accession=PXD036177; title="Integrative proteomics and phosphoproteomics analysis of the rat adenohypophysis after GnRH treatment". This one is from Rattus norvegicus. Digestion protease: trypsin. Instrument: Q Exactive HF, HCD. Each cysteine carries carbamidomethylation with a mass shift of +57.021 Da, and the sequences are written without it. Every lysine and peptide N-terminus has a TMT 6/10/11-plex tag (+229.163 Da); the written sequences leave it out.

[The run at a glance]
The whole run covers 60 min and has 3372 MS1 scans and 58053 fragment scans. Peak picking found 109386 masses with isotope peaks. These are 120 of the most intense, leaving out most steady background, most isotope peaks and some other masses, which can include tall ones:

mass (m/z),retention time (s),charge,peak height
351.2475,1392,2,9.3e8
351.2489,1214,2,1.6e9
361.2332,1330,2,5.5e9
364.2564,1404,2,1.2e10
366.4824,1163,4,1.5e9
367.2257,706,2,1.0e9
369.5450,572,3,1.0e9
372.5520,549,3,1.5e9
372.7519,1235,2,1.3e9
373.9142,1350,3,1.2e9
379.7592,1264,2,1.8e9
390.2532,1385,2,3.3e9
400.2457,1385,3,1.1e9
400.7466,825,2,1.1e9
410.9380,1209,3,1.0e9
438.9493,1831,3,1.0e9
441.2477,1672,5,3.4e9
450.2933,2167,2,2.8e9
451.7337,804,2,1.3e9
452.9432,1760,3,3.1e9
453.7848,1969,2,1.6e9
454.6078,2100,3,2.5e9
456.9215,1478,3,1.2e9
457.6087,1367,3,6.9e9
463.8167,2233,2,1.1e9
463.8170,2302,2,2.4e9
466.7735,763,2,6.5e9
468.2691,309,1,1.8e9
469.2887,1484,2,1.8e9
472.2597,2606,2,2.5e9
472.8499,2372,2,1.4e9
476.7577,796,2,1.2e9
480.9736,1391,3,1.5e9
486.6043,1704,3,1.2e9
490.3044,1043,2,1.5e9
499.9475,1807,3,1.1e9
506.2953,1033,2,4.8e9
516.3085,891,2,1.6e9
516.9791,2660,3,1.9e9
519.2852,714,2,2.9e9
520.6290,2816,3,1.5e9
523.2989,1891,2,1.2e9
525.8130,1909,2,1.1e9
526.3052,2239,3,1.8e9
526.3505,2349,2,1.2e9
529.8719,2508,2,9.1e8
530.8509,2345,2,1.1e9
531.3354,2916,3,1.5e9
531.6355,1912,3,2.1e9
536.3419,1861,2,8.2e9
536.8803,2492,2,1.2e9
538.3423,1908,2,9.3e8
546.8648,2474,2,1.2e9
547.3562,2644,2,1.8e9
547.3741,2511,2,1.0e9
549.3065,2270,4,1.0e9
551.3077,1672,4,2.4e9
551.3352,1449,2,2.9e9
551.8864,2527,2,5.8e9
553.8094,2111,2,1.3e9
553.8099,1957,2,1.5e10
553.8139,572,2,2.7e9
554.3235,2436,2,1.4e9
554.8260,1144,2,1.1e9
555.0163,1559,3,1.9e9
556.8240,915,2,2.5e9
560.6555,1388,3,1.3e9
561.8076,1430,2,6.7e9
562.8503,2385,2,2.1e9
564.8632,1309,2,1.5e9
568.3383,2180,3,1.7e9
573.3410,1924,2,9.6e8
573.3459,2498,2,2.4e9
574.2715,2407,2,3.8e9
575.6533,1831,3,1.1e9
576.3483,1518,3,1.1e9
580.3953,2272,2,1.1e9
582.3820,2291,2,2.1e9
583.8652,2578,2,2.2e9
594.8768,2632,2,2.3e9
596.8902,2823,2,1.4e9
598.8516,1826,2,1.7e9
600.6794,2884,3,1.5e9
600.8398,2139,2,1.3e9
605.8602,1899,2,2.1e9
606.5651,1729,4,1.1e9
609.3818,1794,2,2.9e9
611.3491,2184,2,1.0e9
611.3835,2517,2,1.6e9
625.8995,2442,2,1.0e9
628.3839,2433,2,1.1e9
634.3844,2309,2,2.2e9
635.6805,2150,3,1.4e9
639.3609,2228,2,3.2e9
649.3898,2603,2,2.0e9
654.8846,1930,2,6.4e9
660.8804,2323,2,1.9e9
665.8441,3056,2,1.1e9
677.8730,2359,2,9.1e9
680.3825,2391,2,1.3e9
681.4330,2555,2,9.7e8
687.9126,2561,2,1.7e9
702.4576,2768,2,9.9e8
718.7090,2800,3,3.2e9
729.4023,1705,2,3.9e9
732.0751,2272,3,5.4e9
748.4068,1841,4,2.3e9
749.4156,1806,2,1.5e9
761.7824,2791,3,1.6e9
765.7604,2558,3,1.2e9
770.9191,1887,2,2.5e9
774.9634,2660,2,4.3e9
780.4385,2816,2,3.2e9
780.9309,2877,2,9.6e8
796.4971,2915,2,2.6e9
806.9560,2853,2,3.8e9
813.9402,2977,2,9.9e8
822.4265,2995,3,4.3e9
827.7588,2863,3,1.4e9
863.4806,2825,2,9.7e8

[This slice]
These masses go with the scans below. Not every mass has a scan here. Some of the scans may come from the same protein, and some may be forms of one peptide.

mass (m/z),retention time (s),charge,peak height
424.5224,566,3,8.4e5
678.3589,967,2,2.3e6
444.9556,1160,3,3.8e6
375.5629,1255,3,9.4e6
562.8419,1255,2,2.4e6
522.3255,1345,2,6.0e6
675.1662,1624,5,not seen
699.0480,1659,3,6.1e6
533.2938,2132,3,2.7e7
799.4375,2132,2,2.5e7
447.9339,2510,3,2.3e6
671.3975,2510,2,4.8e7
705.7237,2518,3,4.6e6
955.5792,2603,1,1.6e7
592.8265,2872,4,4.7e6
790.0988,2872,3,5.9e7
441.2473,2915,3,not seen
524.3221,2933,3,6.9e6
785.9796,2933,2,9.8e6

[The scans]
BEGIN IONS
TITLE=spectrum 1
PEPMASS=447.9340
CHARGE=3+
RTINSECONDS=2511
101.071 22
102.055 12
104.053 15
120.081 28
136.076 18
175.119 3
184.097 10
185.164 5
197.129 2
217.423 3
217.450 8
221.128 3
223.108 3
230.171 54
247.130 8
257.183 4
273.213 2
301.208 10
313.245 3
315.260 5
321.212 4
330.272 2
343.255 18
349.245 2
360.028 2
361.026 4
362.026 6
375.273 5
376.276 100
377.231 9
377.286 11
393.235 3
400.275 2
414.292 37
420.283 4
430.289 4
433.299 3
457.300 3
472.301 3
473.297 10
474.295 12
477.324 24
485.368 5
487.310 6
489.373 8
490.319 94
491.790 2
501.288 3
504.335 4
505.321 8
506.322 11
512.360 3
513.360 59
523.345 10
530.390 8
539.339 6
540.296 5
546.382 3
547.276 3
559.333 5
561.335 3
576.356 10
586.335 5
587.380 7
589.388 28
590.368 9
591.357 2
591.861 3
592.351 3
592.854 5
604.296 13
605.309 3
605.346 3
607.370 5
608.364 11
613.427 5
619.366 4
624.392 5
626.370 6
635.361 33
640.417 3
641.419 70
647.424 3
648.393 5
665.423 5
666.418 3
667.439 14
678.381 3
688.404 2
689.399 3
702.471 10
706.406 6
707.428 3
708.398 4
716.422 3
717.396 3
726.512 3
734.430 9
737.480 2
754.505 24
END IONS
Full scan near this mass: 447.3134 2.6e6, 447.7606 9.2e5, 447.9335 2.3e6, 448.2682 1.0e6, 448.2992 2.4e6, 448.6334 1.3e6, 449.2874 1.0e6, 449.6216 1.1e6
Best candidate: LYEVMTK
Probability correct: 98%
Fragment matches: [(102.055, "E immonium"), (104.053, "M immonium"), (136.076, "Y immonium"), (230.171, "whole tag"), (315.260, "a1"), (343.255, "b1"), (376.276, "y1"), (477.324, "y2"), (506.322, "b2"), (607.370, "a3"), (608.364, "y3"), (635.361, "b3"), (707.428, "y4"), (716.422, "b4-H2O"), (734.430, "b4")]
Another precursor seems to contribute: AIVQLVNK [z=3] - b2 414.292, y2 490.319, b3 513.360, y3 589.388, b4 641.419, y4 702.471, b5 754.505

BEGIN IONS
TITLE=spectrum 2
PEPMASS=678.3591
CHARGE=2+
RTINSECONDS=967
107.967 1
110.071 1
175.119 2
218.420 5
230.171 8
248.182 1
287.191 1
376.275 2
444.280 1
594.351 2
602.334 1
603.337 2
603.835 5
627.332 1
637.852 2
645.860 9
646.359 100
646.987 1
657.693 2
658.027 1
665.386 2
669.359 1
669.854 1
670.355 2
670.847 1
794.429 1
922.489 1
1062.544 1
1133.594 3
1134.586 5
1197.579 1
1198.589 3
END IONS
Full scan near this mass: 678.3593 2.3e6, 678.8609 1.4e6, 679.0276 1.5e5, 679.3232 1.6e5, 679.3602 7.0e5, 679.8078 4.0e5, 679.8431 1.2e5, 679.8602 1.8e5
Best candidate: GM[+15.9949]QEASMK
Probability correct: 90%
Fragment matches: [(230.171, "whole tag"), (287.191, "b1"), (376.275, "y1"), (594.351, "y3"), (627.332, "b4-CH4SO"), (646.359, "precursor-CH4SO 2+"), (665.386, "y4"), (669.359, "precursor-H2O 2+"), (669.854, "precursor-NH3 2+"), (670.355, "precursor-NH3 2+ iso1"), (794.429, "y5"), (922.489, "y6")]

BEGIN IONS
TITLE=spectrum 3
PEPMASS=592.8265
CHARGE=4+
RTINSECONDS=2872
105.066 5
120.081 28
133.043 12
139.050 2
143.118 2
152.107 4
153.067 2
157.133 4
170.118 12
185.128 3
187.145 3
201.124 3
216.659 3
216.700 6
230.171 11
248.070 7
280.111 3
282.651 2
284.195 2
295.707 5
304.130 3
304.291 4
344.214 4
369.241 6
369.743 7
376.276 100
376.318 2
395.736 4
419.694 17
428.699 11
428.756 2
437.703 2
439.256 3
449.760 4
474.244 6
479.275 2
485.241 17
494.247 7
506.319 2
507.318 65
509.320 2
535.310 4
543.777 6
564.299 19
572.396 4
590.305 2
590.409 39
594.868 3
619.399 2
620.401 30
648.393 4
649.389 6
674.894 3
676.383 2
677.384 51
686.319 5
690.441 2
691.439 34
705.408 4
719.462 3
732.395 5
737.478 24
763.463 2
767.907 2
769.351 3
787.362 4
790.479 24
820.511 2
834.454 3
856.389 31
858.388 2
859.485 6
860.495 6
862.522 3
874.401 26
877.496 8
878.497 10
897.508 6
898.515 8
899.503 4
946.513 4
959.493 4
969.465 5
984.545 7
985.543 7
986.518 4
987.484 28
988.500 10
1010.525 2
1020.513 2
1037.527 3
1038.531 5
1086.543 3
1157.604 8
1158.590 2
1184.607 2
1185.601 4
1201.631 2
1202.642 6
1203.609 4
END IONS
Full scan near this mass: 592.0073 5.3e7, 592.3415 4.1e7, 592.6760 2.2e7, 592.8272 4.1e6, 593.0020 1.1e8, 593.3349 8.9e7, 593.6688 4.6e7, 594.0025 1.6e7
Best candidate: TFGLGEADCGLRPLFEK
Probability correct: 99%
Fragment matches: [(120.081, "F immonium"), (133.043, "C(cam) immonium"), (230.171, "whole tag"), (376.276, "y1"), (507.318, "a3"), (535.310, "b3"), (594.868, "y8 2+"), (648.393, "b4"), (674.894, "y9 2+"), (705.408, "b5"), (732.395, "y10 2+"), (767.907, "y11 2+"), (834.454, "b6"), (862.522, "y5"), (988.500, "b16-NH3 2+"), (1010.525, "y16-H2O 2+"), (1020.513, "b8")]

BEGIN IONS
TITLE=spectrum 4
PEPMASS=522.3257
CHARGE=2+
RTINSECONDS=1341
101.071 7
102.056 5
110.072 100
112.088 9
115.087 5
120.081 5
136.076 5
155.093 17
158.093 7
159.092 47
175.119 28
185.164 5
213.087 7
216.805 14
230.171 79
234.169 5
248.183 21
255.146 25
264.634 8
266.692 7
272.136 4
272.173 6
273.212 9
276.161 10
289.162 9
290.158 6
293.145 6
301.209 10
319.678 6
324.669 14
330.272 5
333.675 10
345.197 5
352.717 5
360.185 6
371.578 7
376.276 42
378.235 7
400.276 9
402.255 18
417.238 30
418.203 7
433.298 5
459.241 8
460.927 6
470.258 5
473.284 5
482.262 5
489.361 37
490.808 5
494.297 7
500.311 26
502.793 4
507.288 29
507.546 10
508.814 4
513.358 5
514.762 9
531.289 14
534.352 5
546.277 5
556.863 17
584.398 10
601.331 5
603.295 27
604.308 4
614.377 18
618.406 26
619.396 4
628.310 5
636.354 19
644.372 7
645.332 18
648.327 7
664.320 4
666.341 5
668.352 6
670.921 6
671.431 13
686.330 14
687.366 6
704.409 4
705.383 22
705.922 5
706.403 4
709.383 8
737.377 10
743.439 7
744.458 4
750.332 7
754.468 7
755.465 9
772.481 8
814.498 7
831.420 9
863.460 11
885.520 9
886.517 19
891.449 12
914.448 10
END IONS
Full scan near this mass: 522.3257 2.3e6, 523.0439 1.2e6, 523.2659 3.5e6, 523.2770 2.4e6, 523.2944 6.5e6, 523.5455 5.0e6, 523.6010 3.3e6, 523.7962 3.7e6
Best candidate: AVLASTPR
Probability correct: 90%
Fragment matches: [(112.088, "R-NH3 immonium"), (158.093, "y1-NH3"), (175.119, "y1"), (230.171, "whole tag"), (255.146, "y2-NH3"), (272.173, "y2"), (273.212, "a1"), (301.209, "b1"), (400.276, "b2"), (513.358, "b3"), (531.289, "y5"), (584.398, "b4"), (644.372, "y6"), (671.431, "b5"), (743.439, "y7"), (754.468, "b6-H2O"), (772.481, "b6")]

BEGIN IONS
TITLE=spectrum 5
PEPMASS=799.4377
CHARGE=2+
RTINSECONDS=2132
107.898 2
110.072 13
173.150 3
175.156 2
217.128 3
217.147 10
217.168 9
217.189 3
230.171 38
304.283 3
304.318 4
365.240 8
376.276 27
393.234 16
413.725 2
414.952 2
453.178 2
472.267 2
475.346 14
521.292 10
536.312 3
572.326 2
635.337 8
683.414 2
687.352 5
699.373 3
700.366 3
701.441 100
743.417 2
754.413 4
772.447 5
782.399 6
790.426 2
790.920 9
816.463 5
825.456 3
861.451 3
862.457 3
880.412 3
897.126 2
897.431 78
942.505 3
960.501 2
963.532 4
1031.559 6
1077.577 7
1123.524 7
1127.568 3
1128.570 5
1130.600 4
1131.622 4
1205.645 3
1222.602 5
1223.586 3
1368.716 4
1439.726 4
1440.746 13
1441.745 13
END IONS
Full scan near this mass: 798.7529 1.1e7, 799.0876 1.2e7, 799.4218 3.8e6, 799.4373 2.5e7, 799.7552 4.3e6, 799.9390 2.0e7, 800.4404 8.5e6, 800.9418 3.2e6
Best candidate: YQNFDPEVK
Probability correct: 99%
Fragment matches: [(230.171, "whole tag"), (365.240, "a1"), (376.276, "y1"), (393.234, "b1"), (475.346, "y2"), (521.292, "b2"), (635.337, "b3"), (701.441, "y4"), (754.413, "a4"), (782.399, "b4"), (790.426, "precursor-H2O 2+"), (790.920, "precursor-NH3 2+"), (816.463, "y5"), (880.412, "b5-NH3"), (897.431, "b5"), (963.532, "y6"), (1077.577, "y7"), (1123.524, "b7"), (1205.645, "y8"), (1222.602, "b8")]
Another precursor seems to contribute: NLDSTTVAVHGEEIYCK [z=3] - b3 572.326, y3 699.373, b6 861.451, b8 1031.559, y7 1127.568

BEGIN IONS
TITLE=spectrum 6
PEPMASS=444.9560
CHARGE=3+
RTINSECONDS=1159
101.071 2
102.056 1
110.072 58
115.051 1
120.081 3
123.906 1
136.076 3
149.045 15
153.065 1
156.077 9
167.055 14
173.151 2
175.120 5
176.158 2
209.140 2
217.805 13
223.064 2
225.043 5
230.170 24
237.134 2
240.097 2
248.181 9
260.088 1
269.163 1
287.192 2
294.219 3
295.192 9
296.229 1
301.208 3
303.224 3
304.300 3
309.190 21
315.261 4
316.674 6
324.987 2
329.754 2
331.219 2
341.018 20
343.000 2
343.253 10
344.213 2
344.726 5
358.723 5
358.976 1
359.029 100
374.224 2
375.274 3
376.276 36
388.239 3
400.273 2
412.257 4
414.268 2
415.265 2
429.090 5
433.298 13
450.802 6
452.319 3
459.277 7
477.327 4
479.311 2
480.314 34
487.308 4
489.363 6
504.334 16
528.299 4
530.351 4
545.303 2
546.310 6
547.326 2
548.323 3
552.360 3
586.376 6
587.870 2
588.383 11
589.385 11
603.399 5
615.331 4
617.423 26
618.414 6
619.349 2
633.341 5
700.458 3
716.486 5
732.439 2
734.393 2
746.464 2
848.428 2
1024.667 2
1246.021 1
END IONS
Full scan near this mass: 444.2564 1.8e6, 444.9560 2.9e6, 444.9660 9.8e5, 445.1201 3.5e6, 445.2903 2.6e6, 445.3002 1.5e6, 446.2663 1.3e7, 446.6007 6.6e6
Best candidate: LHHVLQK
Probability correct: 99%
Fragment matches: [(101.071, "Q immonium"), (110.072, "H immonium"), (230.170, "whole tag"), (309.190, "b3 2+"), (315.261, "a1"), (343.253, "b1"), (358.723, "b4 2+"), (376.276, "y1"), (415.265, "b5 2+"), (452.319, "a2"), (480.314, "b2"), (487.308, "y2-NH3"), (504.334, "y2"), (617.423, "y3"), (716.486, "y4")]

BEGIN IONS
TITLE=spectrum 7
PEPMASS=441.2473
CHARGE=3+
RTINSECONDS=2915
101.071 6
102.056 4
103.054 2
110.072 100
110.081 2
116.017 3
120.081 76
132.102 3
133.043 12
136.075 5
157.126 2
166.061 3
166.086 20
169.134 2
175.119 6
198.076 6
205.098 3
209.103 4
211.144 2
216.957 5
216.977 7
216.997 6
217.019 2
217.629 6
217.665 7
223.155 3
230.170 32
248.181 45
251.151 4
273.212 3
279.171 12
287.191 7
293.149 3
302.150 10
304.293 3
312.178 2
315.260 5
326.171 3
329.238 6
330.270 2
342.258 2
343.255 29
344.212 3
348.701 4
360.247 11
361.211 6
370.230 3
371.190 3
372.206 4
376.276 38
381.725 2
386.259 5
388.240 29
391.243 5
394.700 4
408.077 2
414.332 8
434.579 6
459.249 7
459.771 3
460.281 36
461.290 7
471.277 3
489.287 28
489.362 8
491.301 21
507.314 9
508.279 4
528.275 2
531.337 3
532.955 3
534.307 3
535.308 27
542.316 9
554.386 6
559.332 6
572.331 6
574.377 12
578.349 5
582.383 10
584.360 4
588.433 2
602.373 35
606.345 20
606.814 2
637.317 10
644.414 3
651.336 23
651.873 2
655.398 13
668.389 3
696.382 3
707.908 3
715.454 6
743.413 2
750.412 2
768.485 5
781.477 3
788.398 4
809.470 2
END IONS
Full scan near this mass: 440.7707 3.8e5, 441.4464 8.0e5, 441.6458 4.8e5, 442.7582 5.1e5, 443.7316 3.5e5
Best candidate: MFEILFHR
Probability correct: 75%
Fragment matches: [(102.056, "E immonium"), (110.072, "H immonium"), (120.081, "F immonium"), (175.119, "y1"), (230.170, "whole tag"), (312.178, "y2"), (361.211, "b1"), (459.249, "y3"), (508.279, "b2"), (572.331, "y4"), (637.317, "b3"), (668.389, "y5-NH3"), (750.412, "b4")]

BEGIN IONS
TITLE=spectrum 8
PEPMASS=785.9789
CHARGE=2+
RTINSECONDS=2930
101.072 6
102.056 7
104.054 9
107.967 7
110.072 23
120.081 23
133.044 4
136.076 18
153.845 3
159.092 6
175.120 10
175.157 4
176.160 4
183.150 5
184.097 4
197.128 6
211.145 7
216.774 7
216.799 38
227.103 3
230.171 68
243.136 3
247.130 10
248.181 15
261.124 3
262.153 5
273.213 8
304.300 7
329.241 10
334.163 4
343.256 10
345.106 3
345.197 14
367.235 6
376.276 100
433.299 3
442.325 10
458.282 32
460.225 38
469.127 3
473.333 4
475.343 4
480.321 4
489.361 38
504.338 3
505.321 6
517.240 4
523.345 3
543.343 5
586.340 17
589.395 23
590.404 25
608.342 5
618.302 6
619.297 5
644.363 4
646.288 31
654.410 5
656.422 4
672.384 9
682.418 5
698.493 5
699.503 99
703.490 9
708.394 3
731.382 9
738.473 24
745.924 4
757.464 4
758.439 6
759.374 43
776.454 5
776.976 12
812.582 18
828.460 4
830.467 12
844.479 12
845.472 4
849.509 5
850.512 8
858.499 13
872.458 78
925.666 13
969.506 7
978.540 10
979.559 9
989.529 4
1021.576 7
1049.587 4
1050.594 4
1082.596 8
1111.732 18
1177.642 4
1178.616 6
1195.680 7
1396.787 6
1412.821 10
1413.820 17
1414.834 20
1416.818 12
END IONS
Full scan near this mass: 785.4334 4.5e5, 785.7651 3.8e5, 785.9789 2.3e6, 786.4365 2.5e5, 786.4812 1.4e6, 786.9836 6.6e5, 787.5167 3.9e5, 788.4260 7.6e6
Best candidate: DN[+0.9840]GELLPILK
Probability correct: 99%
Fragment matches: [(102.056, "E immonium"), (183.150, "int. LP-CO"), (211.145, "int. LP"), (230.171, "whole tag"), (243.136, "int. EL"), (345.197, "b1"), (376.276, "y1"), (460.225, "b2"), (489.361, "y2"), (646.288, "b4"), (699.503, "y4"), (731.382, "a5"), (759.374, "b5"), (776.976, "precursor-H2O 2+"), (812.582, "y5"), (872.458, "b6"), (925.666, "y6"), (969.506, "b7"), (1082.596, "b8"), (1111.732, "y8"), (1195.680, "b9")]

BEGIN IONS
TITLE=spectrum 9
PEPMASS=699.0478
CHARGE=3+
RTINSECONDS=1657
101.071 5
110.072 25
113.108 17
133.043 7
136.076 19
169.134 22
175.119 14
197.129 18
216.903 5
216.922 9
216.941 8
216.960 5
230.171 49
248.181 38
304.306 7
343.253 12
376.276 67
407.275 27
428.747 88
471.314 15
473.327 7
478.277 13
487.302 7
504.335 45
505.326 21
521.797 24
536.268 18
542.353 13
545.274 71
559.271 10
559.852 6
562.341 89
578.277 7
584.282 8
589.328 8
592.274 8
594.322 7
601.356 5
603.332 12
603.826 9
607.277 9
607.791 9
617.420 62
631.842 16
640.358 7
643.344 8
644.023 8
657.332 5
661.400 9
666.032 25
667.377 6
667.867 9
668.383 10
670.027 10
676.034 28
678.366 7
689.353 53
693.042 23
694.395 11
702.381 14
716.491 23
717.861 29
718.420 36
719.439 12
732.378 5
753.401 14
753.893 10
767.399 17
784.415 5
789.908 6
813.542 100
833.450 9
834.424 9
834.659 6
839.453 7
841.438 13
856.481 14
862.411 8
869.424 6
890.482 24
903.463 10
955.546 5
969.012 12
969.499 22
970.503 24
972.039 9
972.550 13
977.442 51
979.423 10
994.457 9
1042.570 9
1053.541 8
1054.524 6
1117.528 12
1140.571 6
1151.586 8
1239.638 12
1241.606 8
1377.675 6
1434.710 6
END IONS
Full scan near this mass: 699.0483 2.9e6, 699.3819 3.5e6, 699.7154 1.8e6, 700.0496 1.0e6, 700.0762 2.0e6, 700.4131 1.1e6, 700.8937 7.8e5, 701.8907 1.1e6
Best candidate: RNQLDVSYGDGVGEK
Probability correct: 99%
Fragment matches: [(101.071, "Q immonium"), (136.076, "Y immonium"), (230.171, "whole tag"), (376.276, "y1"), (428.747, "b5 2+"), (478.277, "b6 2+"), (487.302, "y2-H2O"), (505.326, "y2"), (521.797, "b7 2+"), (562.341, "y3"), (594.322, "b8-H2O 2+"), (603.332, "b8 2+"), (631.842, "b9 2+"), (661.400, "y4"), (689.353, "b10 2+"), (693.042, "precursor-H2O 3+"), (717.861, "b11 2+"), (718.420, "y5"), (767.399, "b12 2+"), (789.908, "y13-NH3 2+"), (833.450, "y6"), (839.453, "b5-NH3"), (856.481, "b5"), (890.482, "y7"), (955.546, "b6"), (1042.570, "b7"), (1053.541, "y8"), (1140.571, "y9"), (1239.638, "y10"), (1377.675, "b10"), (1434.710, "b11")]

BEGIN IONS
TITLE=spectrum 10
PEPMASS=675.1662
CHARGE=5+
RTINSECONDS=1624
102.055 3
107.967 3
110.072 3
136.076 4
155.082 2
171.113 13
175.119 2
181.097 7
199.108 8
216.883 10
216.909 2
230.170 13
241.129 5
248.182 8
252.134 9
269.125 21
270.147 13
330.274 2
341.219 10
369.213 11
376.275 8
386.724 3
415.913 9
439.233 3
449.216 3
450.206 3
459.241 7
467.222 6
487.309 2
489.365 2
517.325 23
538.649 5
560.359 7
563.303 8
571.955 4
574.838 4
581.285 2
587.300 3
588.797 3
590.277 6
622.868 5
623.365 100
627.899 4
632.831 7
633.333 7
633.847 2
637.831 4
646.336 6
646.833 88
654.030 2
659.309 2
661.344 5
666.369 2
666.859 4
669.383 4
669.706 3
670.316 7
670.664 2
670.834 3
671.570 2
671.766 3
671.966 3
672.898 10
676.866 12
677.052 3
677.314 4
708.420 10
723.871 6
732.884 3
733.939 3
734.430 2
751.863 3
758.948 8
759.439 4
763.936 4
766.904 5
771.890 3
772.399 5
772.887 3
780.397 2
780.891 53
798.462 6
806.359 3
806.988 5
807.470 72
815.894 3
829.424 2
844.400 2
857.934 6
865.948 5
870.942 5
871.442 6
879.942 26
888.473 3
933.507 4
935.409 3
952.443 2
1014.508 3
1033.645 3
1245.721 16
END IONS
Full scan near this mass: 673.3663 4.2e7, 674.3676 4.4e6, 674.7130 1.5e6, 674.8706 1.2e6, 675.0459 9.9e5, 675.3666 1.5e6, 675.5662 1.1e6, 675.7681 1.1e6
Best candidate: GGDMSEEKPGNPTPTAVPDGENKK
Probability correct: 99%
Fragment matches: [(102.055, "E immonium"), (155.082, "int. PG"), (171.113, "int. AV"), (181.097, "int. PT-H2O"), (199.108, "int. PT"), (230.170, "whole tag"), (252.134, "int. PTA-H2O"), (269.125, "int. PGN"), (270.147, "int. PTA"), (369.213, "int. PTAV"), (376.275, "y1"), (415.913, "y7 3+"), (459.241, "b3"), (487.309, "int. EK"), (517.325, "y5 2+"), (538.649, "y11 3+"), (574.838, "y6 2+"), (590.277, "b4"), (623.365, "y7 2+"), (637.831, "b8-H2O 2+"), (646.833, "b8 2+"), (659.309, "b5-H2O"), (671.570, "precursor-H2O 5+"), (671.766, "precursor-NH3 5+"), (671.966, "precursor-NH3 5+ iso1"), (672.898, "y8 2+"), (677.314, "b5"), (708.420, "y9 2+"), (723.871, "b10 2+"), (758.948, "y10 2+"), (771.890, "b11-H2O 2+"), (772.399, "b11-H2O 2+ iso1"), (780.891, "b11 2+"), (798.462, "y11-H2O 2+"), (806.359, "b6"), (807.470, "y11 2+"), (829.424, "b12 2+"), (870.942, "b13-H2O 2+"), (871.442, "b13-H2O 2+ iso1"), (879.942, "b13 2+"), (935.409, "b7"), (1014.508, "b16 2+"), (1033.645, "y5"), (1245.721, "y7")]

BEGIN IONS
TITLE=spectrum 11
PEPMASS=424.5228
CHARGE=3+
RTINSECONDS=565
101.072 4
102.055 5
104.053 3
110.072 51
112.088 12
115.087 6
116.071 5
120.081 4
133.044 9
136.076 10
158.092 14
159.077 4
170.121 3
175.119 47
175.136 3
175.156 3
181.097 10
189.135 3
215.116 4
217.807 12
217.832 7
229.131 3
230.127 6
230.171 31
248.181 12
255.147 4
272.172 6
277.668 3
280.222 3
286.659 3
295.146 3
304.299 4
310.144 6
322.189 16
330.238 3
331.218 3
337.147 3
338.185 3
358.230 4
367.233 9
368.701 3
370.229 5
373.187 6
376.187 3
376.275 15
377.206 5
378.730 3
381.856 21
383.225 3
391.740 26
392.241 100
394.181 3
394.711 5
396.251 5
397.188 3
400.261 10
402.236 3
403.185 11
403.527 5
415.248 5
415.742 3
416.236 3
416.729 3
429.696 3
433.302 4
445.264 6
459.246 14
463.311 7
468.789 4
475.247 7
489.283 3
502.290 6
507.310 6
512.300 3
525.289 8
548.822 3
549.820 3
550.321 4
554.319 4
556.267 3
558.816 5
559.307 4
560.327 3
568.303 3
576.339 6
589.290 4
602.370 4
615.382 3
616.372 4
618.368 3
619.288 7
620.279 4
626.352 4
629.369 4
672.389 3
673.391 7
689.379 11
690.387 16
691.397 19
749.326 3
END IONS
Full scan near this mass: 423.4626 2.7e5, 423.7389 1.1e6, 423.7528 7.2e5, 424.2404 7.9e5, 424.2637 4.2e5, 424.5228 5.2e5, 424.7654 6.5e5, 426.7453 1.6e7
Best candidate: M[+15.9949]M[+15.9949]ECHFR
Probability correct: 99%
Fragment matches: [(102.055, "E immonium"), (104.053, "M immonium"), (110.072, "H immonium"), (112.088, "R-NH3 immonium"), (120.081, "F immonium"), (133.044, "C(cam) immonium"), (158.092, "y1-NH3"), (175.119, "y1"), (230.127, "y3 2+"), (230.171, "whole tag"), (310.144, "y4 2+"), (322.189, "y2"), (377.206, "b1"), (459.246, "y3"), (589.290, "b3-CH4SO")]

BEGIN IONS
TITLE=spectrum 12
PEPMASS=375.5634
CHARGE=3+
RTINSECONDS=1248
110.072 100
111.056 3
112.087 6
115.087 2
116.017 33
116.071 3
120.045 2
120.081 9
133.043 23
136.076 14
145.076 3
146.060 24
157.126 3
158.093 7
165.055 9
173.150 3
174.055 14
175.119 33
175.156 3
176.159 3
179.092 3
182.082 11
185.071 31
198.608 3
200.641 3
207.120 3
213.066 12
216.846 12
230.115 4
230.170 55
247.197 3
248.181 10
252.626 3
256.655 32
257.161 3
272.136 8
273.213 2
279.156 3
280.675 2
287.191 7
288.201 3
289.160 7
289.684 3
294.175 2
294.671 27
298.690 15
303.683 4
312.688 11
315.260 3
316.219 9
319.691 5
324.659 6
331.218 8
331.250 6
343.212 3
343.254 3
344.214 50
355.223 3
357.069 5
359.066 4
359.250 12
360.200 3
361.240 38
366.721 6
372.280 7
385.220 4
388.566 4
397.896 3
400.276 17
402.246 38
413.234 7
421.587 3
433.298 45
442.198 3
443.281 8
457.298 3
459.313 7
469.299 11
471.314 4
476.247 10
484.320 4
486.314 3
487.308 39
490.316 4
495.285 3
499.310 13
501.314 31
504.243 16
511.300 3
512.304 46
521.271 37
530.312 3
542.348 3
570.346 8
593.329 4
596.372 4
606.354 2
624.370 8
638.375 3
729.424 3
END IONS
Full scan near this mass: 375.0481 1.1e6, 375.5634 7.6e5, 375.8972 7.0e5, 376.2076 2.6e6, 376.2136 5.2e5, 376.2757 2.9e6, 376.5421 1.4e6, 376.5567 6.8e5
Best candidate: GLSHVLNR
Probability correct: 99%
Fragment matches: [(110.072, "H immonium"), (112.087, "R-NH3 immonium"), (158.093, "y1-NH3"), (175.119, "y1"), (230.170, "whole tag"), (272.136, "y2-NH3"), (287.191, "b1"), (289.160, "y2"), (303.683, "b4-H2O 2+"), (312.688, "b4 2+"), (319.691, "y5 2+"), (372.280, "a2"), (385.220, "y3-NH3"), (400.276, "b2"), (402.246, "y3"), (459.313, "a3"), (469.299, "b3-H2O"), (487.308, "b3"), (501.314, "y4"), (596.372, "a4"), (606.354, "b4-H2O"), (624.370, "b4"), (638.375, "y5")]

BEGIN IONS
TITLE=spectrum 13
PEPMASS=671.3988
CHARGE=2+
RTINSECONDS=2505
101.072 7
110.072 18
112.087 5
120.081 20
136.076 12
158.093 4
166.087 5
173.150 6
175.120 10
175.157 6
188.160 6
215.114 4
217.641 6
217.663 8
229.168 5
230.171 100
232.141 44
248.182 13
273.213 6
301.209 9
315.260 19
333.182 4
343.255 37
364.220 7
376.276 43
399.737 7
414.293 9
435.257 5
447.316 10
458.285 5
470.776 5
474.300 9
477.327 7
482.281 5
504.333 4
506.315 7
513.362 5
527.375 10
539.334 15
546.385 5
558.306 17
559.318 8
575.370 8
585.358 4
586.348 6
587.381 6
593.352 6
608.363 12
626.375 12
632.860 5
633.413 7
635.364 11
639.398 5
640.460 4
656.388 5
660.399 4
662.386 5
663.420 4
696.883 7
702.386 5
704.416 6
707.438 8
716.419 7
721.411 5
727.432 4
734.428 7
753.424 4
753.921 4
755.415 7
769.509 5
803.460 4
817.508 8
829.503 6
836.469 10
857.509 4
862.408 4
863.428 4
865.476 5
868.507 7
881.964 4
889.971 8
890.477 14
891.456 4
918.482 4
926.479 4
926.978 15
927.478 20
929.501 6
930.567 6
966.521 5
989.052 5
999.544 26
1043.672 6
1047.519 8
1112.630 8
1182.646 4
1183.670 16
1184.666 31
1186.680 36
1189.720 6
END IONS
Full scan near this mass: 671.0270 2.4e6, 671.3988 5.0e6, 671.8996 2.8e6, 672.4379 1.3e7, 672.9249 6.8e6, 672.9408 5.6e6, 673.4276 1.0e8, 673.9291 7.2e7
Same neutral mass as scan 1, at another charge and at about the same time. Recurring here: that scan's b1, b2, b3, b4, y1, y2, y3 and y4.
Best candidate: LYEVMTK
Probability correct: 99%
Fragment matches: [(136.076, "Y immonium"), (230.171, "whole tag"), (315.260, "a1"), (343.255, "b1"), (376.276, "y1"), (477.327, "y2"), (506.315, "b2"), (608.363, "y3"), (635.364, "b3"), (662.386, "precursor-H2O 2+"), (707.438, "y4"), (716.419, "b4-H2O"), (734.428, "b4"), (836.469, "y5"), (865.476, "b5"), (966.521, "b6"), (999.544, "y6")]

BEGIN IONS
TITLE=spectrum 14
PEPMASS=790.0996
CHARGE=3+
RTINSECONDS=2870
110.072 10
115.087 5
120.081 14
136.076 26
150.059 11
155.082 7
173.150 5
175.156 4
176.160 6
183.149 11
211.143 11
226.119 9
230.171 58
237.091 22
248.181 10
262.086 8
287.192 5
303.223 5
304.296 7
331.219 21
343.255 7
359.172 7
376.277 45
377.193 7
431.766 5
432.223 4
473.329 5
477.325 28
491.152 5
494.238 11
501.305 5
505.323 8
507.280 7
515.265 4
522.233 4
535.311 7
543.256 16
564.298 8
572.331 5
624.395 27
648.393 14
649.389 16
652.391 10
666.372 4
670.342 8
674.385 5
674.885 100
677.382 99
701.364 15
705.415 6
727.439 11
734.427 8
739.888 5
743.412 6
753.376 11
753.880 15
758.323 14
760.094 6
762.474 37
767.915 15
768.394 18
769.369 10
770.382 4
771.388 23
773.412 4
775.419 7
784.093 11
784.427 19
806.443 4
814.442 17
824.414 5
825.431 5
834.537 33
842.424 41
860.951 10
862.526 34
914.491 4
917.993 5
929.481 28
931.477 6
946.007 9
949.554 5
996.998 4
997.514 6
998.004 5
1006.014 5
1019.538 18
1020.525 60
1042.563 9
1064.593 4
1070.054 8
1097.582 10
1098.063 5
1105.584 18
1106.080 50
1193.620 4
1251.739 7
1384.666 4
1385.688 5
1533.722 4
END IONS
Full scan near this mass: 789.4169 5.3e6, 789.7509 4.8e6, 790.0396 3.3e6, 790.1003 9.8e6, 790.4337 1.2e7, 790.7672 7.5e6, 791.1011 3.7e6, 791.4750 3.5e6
The same neutral mass as scan 3, at another charge and at about the same time. The peaks in common include scan 3's b3, b4, b5, b8, y1, y5, y9 2+ and y11 2+.
Best candidate: TFGLGEADCGLRPLFEK
Probability correct: 99%
Fragment matches: [(120.081, "F immonium"), (230.171, "whole tag"), (303.223, "a1"), (331.219, "b1"), (376.277, "y1"), (431.766, "y5 2+"), (501.305, "y6-NH3 2+"), (505.323, "y2"), (535.311, "b3"), (648.393, "b4"), (652.391, "y3"), (666.372, "y9-NH3 2+"), (674.885, "y9 2+"), (705.415, "b5"), (753.880, "b12 2+"), (767.915, "y11 2+"), (784.093, "precursor-H2O 3+"), (784.427, "precursor-NH3 3+"), (860.951, "y13 2+"), (862.526, "y5"), (946.007, "y15 2+"), (996.998, "b16 2+"), (1019.538, "y16 2+"), (1020.525, "b8")]

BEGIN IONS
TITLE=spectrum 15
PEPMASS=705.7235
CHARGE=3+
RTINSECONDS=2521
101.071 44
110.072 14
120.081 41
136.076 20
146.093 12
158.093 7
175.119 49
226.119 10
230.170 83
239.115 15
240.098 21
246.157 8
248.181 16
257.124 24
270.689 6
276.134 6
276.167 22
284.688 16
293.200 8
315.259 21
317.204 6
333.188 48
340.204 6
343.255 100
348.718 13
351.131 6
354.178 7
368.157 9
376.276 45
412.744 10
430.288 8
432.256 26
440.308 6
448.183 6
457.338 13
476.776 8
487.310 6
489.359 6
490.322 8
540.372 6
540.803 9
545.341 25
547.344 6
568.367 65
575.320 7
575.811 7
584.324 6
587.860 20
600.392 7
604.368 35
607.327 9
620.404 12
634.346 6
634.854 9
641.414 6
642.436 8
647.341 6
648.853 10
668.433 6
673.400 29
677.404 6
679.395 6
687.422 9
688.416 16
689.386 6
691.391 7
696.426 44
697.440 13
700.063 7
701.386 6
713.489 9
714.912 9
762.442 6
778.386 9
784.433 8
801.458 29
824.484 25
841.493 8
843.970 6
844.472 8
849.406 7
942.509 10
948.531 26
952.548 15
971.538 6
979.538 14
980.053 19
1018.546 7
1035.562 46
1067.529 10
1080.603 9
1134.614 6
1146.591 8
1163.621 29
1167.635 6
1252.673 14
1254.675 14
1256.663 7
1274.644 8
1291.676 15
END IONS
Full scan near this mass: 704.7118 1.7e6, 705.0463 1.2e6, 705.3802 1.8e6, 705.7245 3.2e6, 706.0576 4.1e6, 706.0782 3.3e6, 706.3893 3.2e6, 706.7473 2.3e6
Best candidate: LPQQQQQSFQQLVSAR
Probability correct: 99%
Fragment matches: [(101.071, "Q immonium"), (120.081, "F immonium"), (158.093, "y1-NH3"), (175.119, "y1"), (226.119, "int. PQ"), (230.170, "whole tag"), (246.157, "y2"), (257.124, "int. QQ"), (276.134, "int. FQ"), (315.259, "a1"), (333.188, "y3"), (343.255, "b1"), (354.178, "int. PQQ"), (432.256, "y4"), (440.308, "b2"), (540.372, "a3"), (545.341, "y5"), (568.367, "b3"), (668.433, "a4"), (673.400, "y6"), (679.395, "b4-NH3"), (696.426, "b4"), (784.433, "y7-NH3"), (801.458, "y7"), (824.484, "b5"), (948.531, "y8"), (952.548, "b6"), (1035.562, "y9"), (1080.603, "b7"), (1146.591, "y10-NH3"), (1163.621, "y10"), (1167.635, "b8"), (1274.644, "y11-NH3"), (1291.676, "y11")]

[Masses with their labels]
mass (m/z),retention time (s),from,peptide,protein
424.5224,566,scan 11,M[+15.9949]M[+15.9949]ECHFR,Trmu
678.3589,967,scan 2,GM[+15.9949]QEASMK,Amph
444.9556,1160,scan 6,LHHVLQK,Trmu
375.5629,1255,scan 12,GLSHVLNR,Mms19
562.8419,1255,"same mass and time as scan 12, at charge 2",GLSHVLNR,Mms19
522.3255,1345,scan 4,AVLASTPR,Mms19
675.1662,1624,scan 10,GGDMSEEKPGNPTPTAVPDGENKK,Tmx2
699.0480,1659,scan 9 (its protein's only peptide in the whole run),RNQLDVSYGDGVGEK,Afmid (rests on one peptide)
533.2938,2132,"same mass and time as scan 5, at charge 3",YQNFDPEVK,F2
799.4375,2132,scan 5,YQNFDPEVK,F2
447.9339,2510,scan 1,LYEVMTK,Amph
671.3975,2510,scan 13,LYEVMTK,Amph
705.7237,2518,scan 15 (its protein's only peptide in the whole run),LPQQQQQSFQQLVSAR,Prox1 (rests on one peptide)
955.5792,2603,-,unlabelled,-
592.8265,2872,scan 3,TFGLGEADCGLRPLFEK,F2
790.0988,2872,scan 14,TFGLGEADCGLRPLFEK,F2
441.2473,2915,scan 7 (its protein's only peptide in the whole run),MFEILFHR (uncertain),"Zbtb16, if the peptide is right (rests on one peptide)"
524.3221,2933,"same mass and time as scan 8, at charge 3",DN[+0.9840]GELLPILK,Glrx3
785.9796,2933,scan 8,DN[+0.9840]GELLPILK,Glrx3

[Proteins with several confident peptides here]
- Scans 1, 2 and 13: 2 peptides of Amphiphysin (Amph, O08838). These scans cover residues 69-76 and 227-233 of its 683 residues.
- Scans 3, 5 and 14: 2 peptides of Prothrombin (F2, P18292). These scans cover residues 250-258 and 324-340 of its 617 residues.
- Scans 4 and 12: 2 peptides of MMS19 nucleotide excision repair protein (Mms19, M0R6T4). These scans cover residues 248-255 and 895-902 of its 1031 residues.
- Scans 6 and 11: 2 peptides of Mitochondrial tRNA-specific 2-thiouridylase 1 (Trmu, B1WC37). These scans cover residues 209-215 and 350-356 of its 441 residues.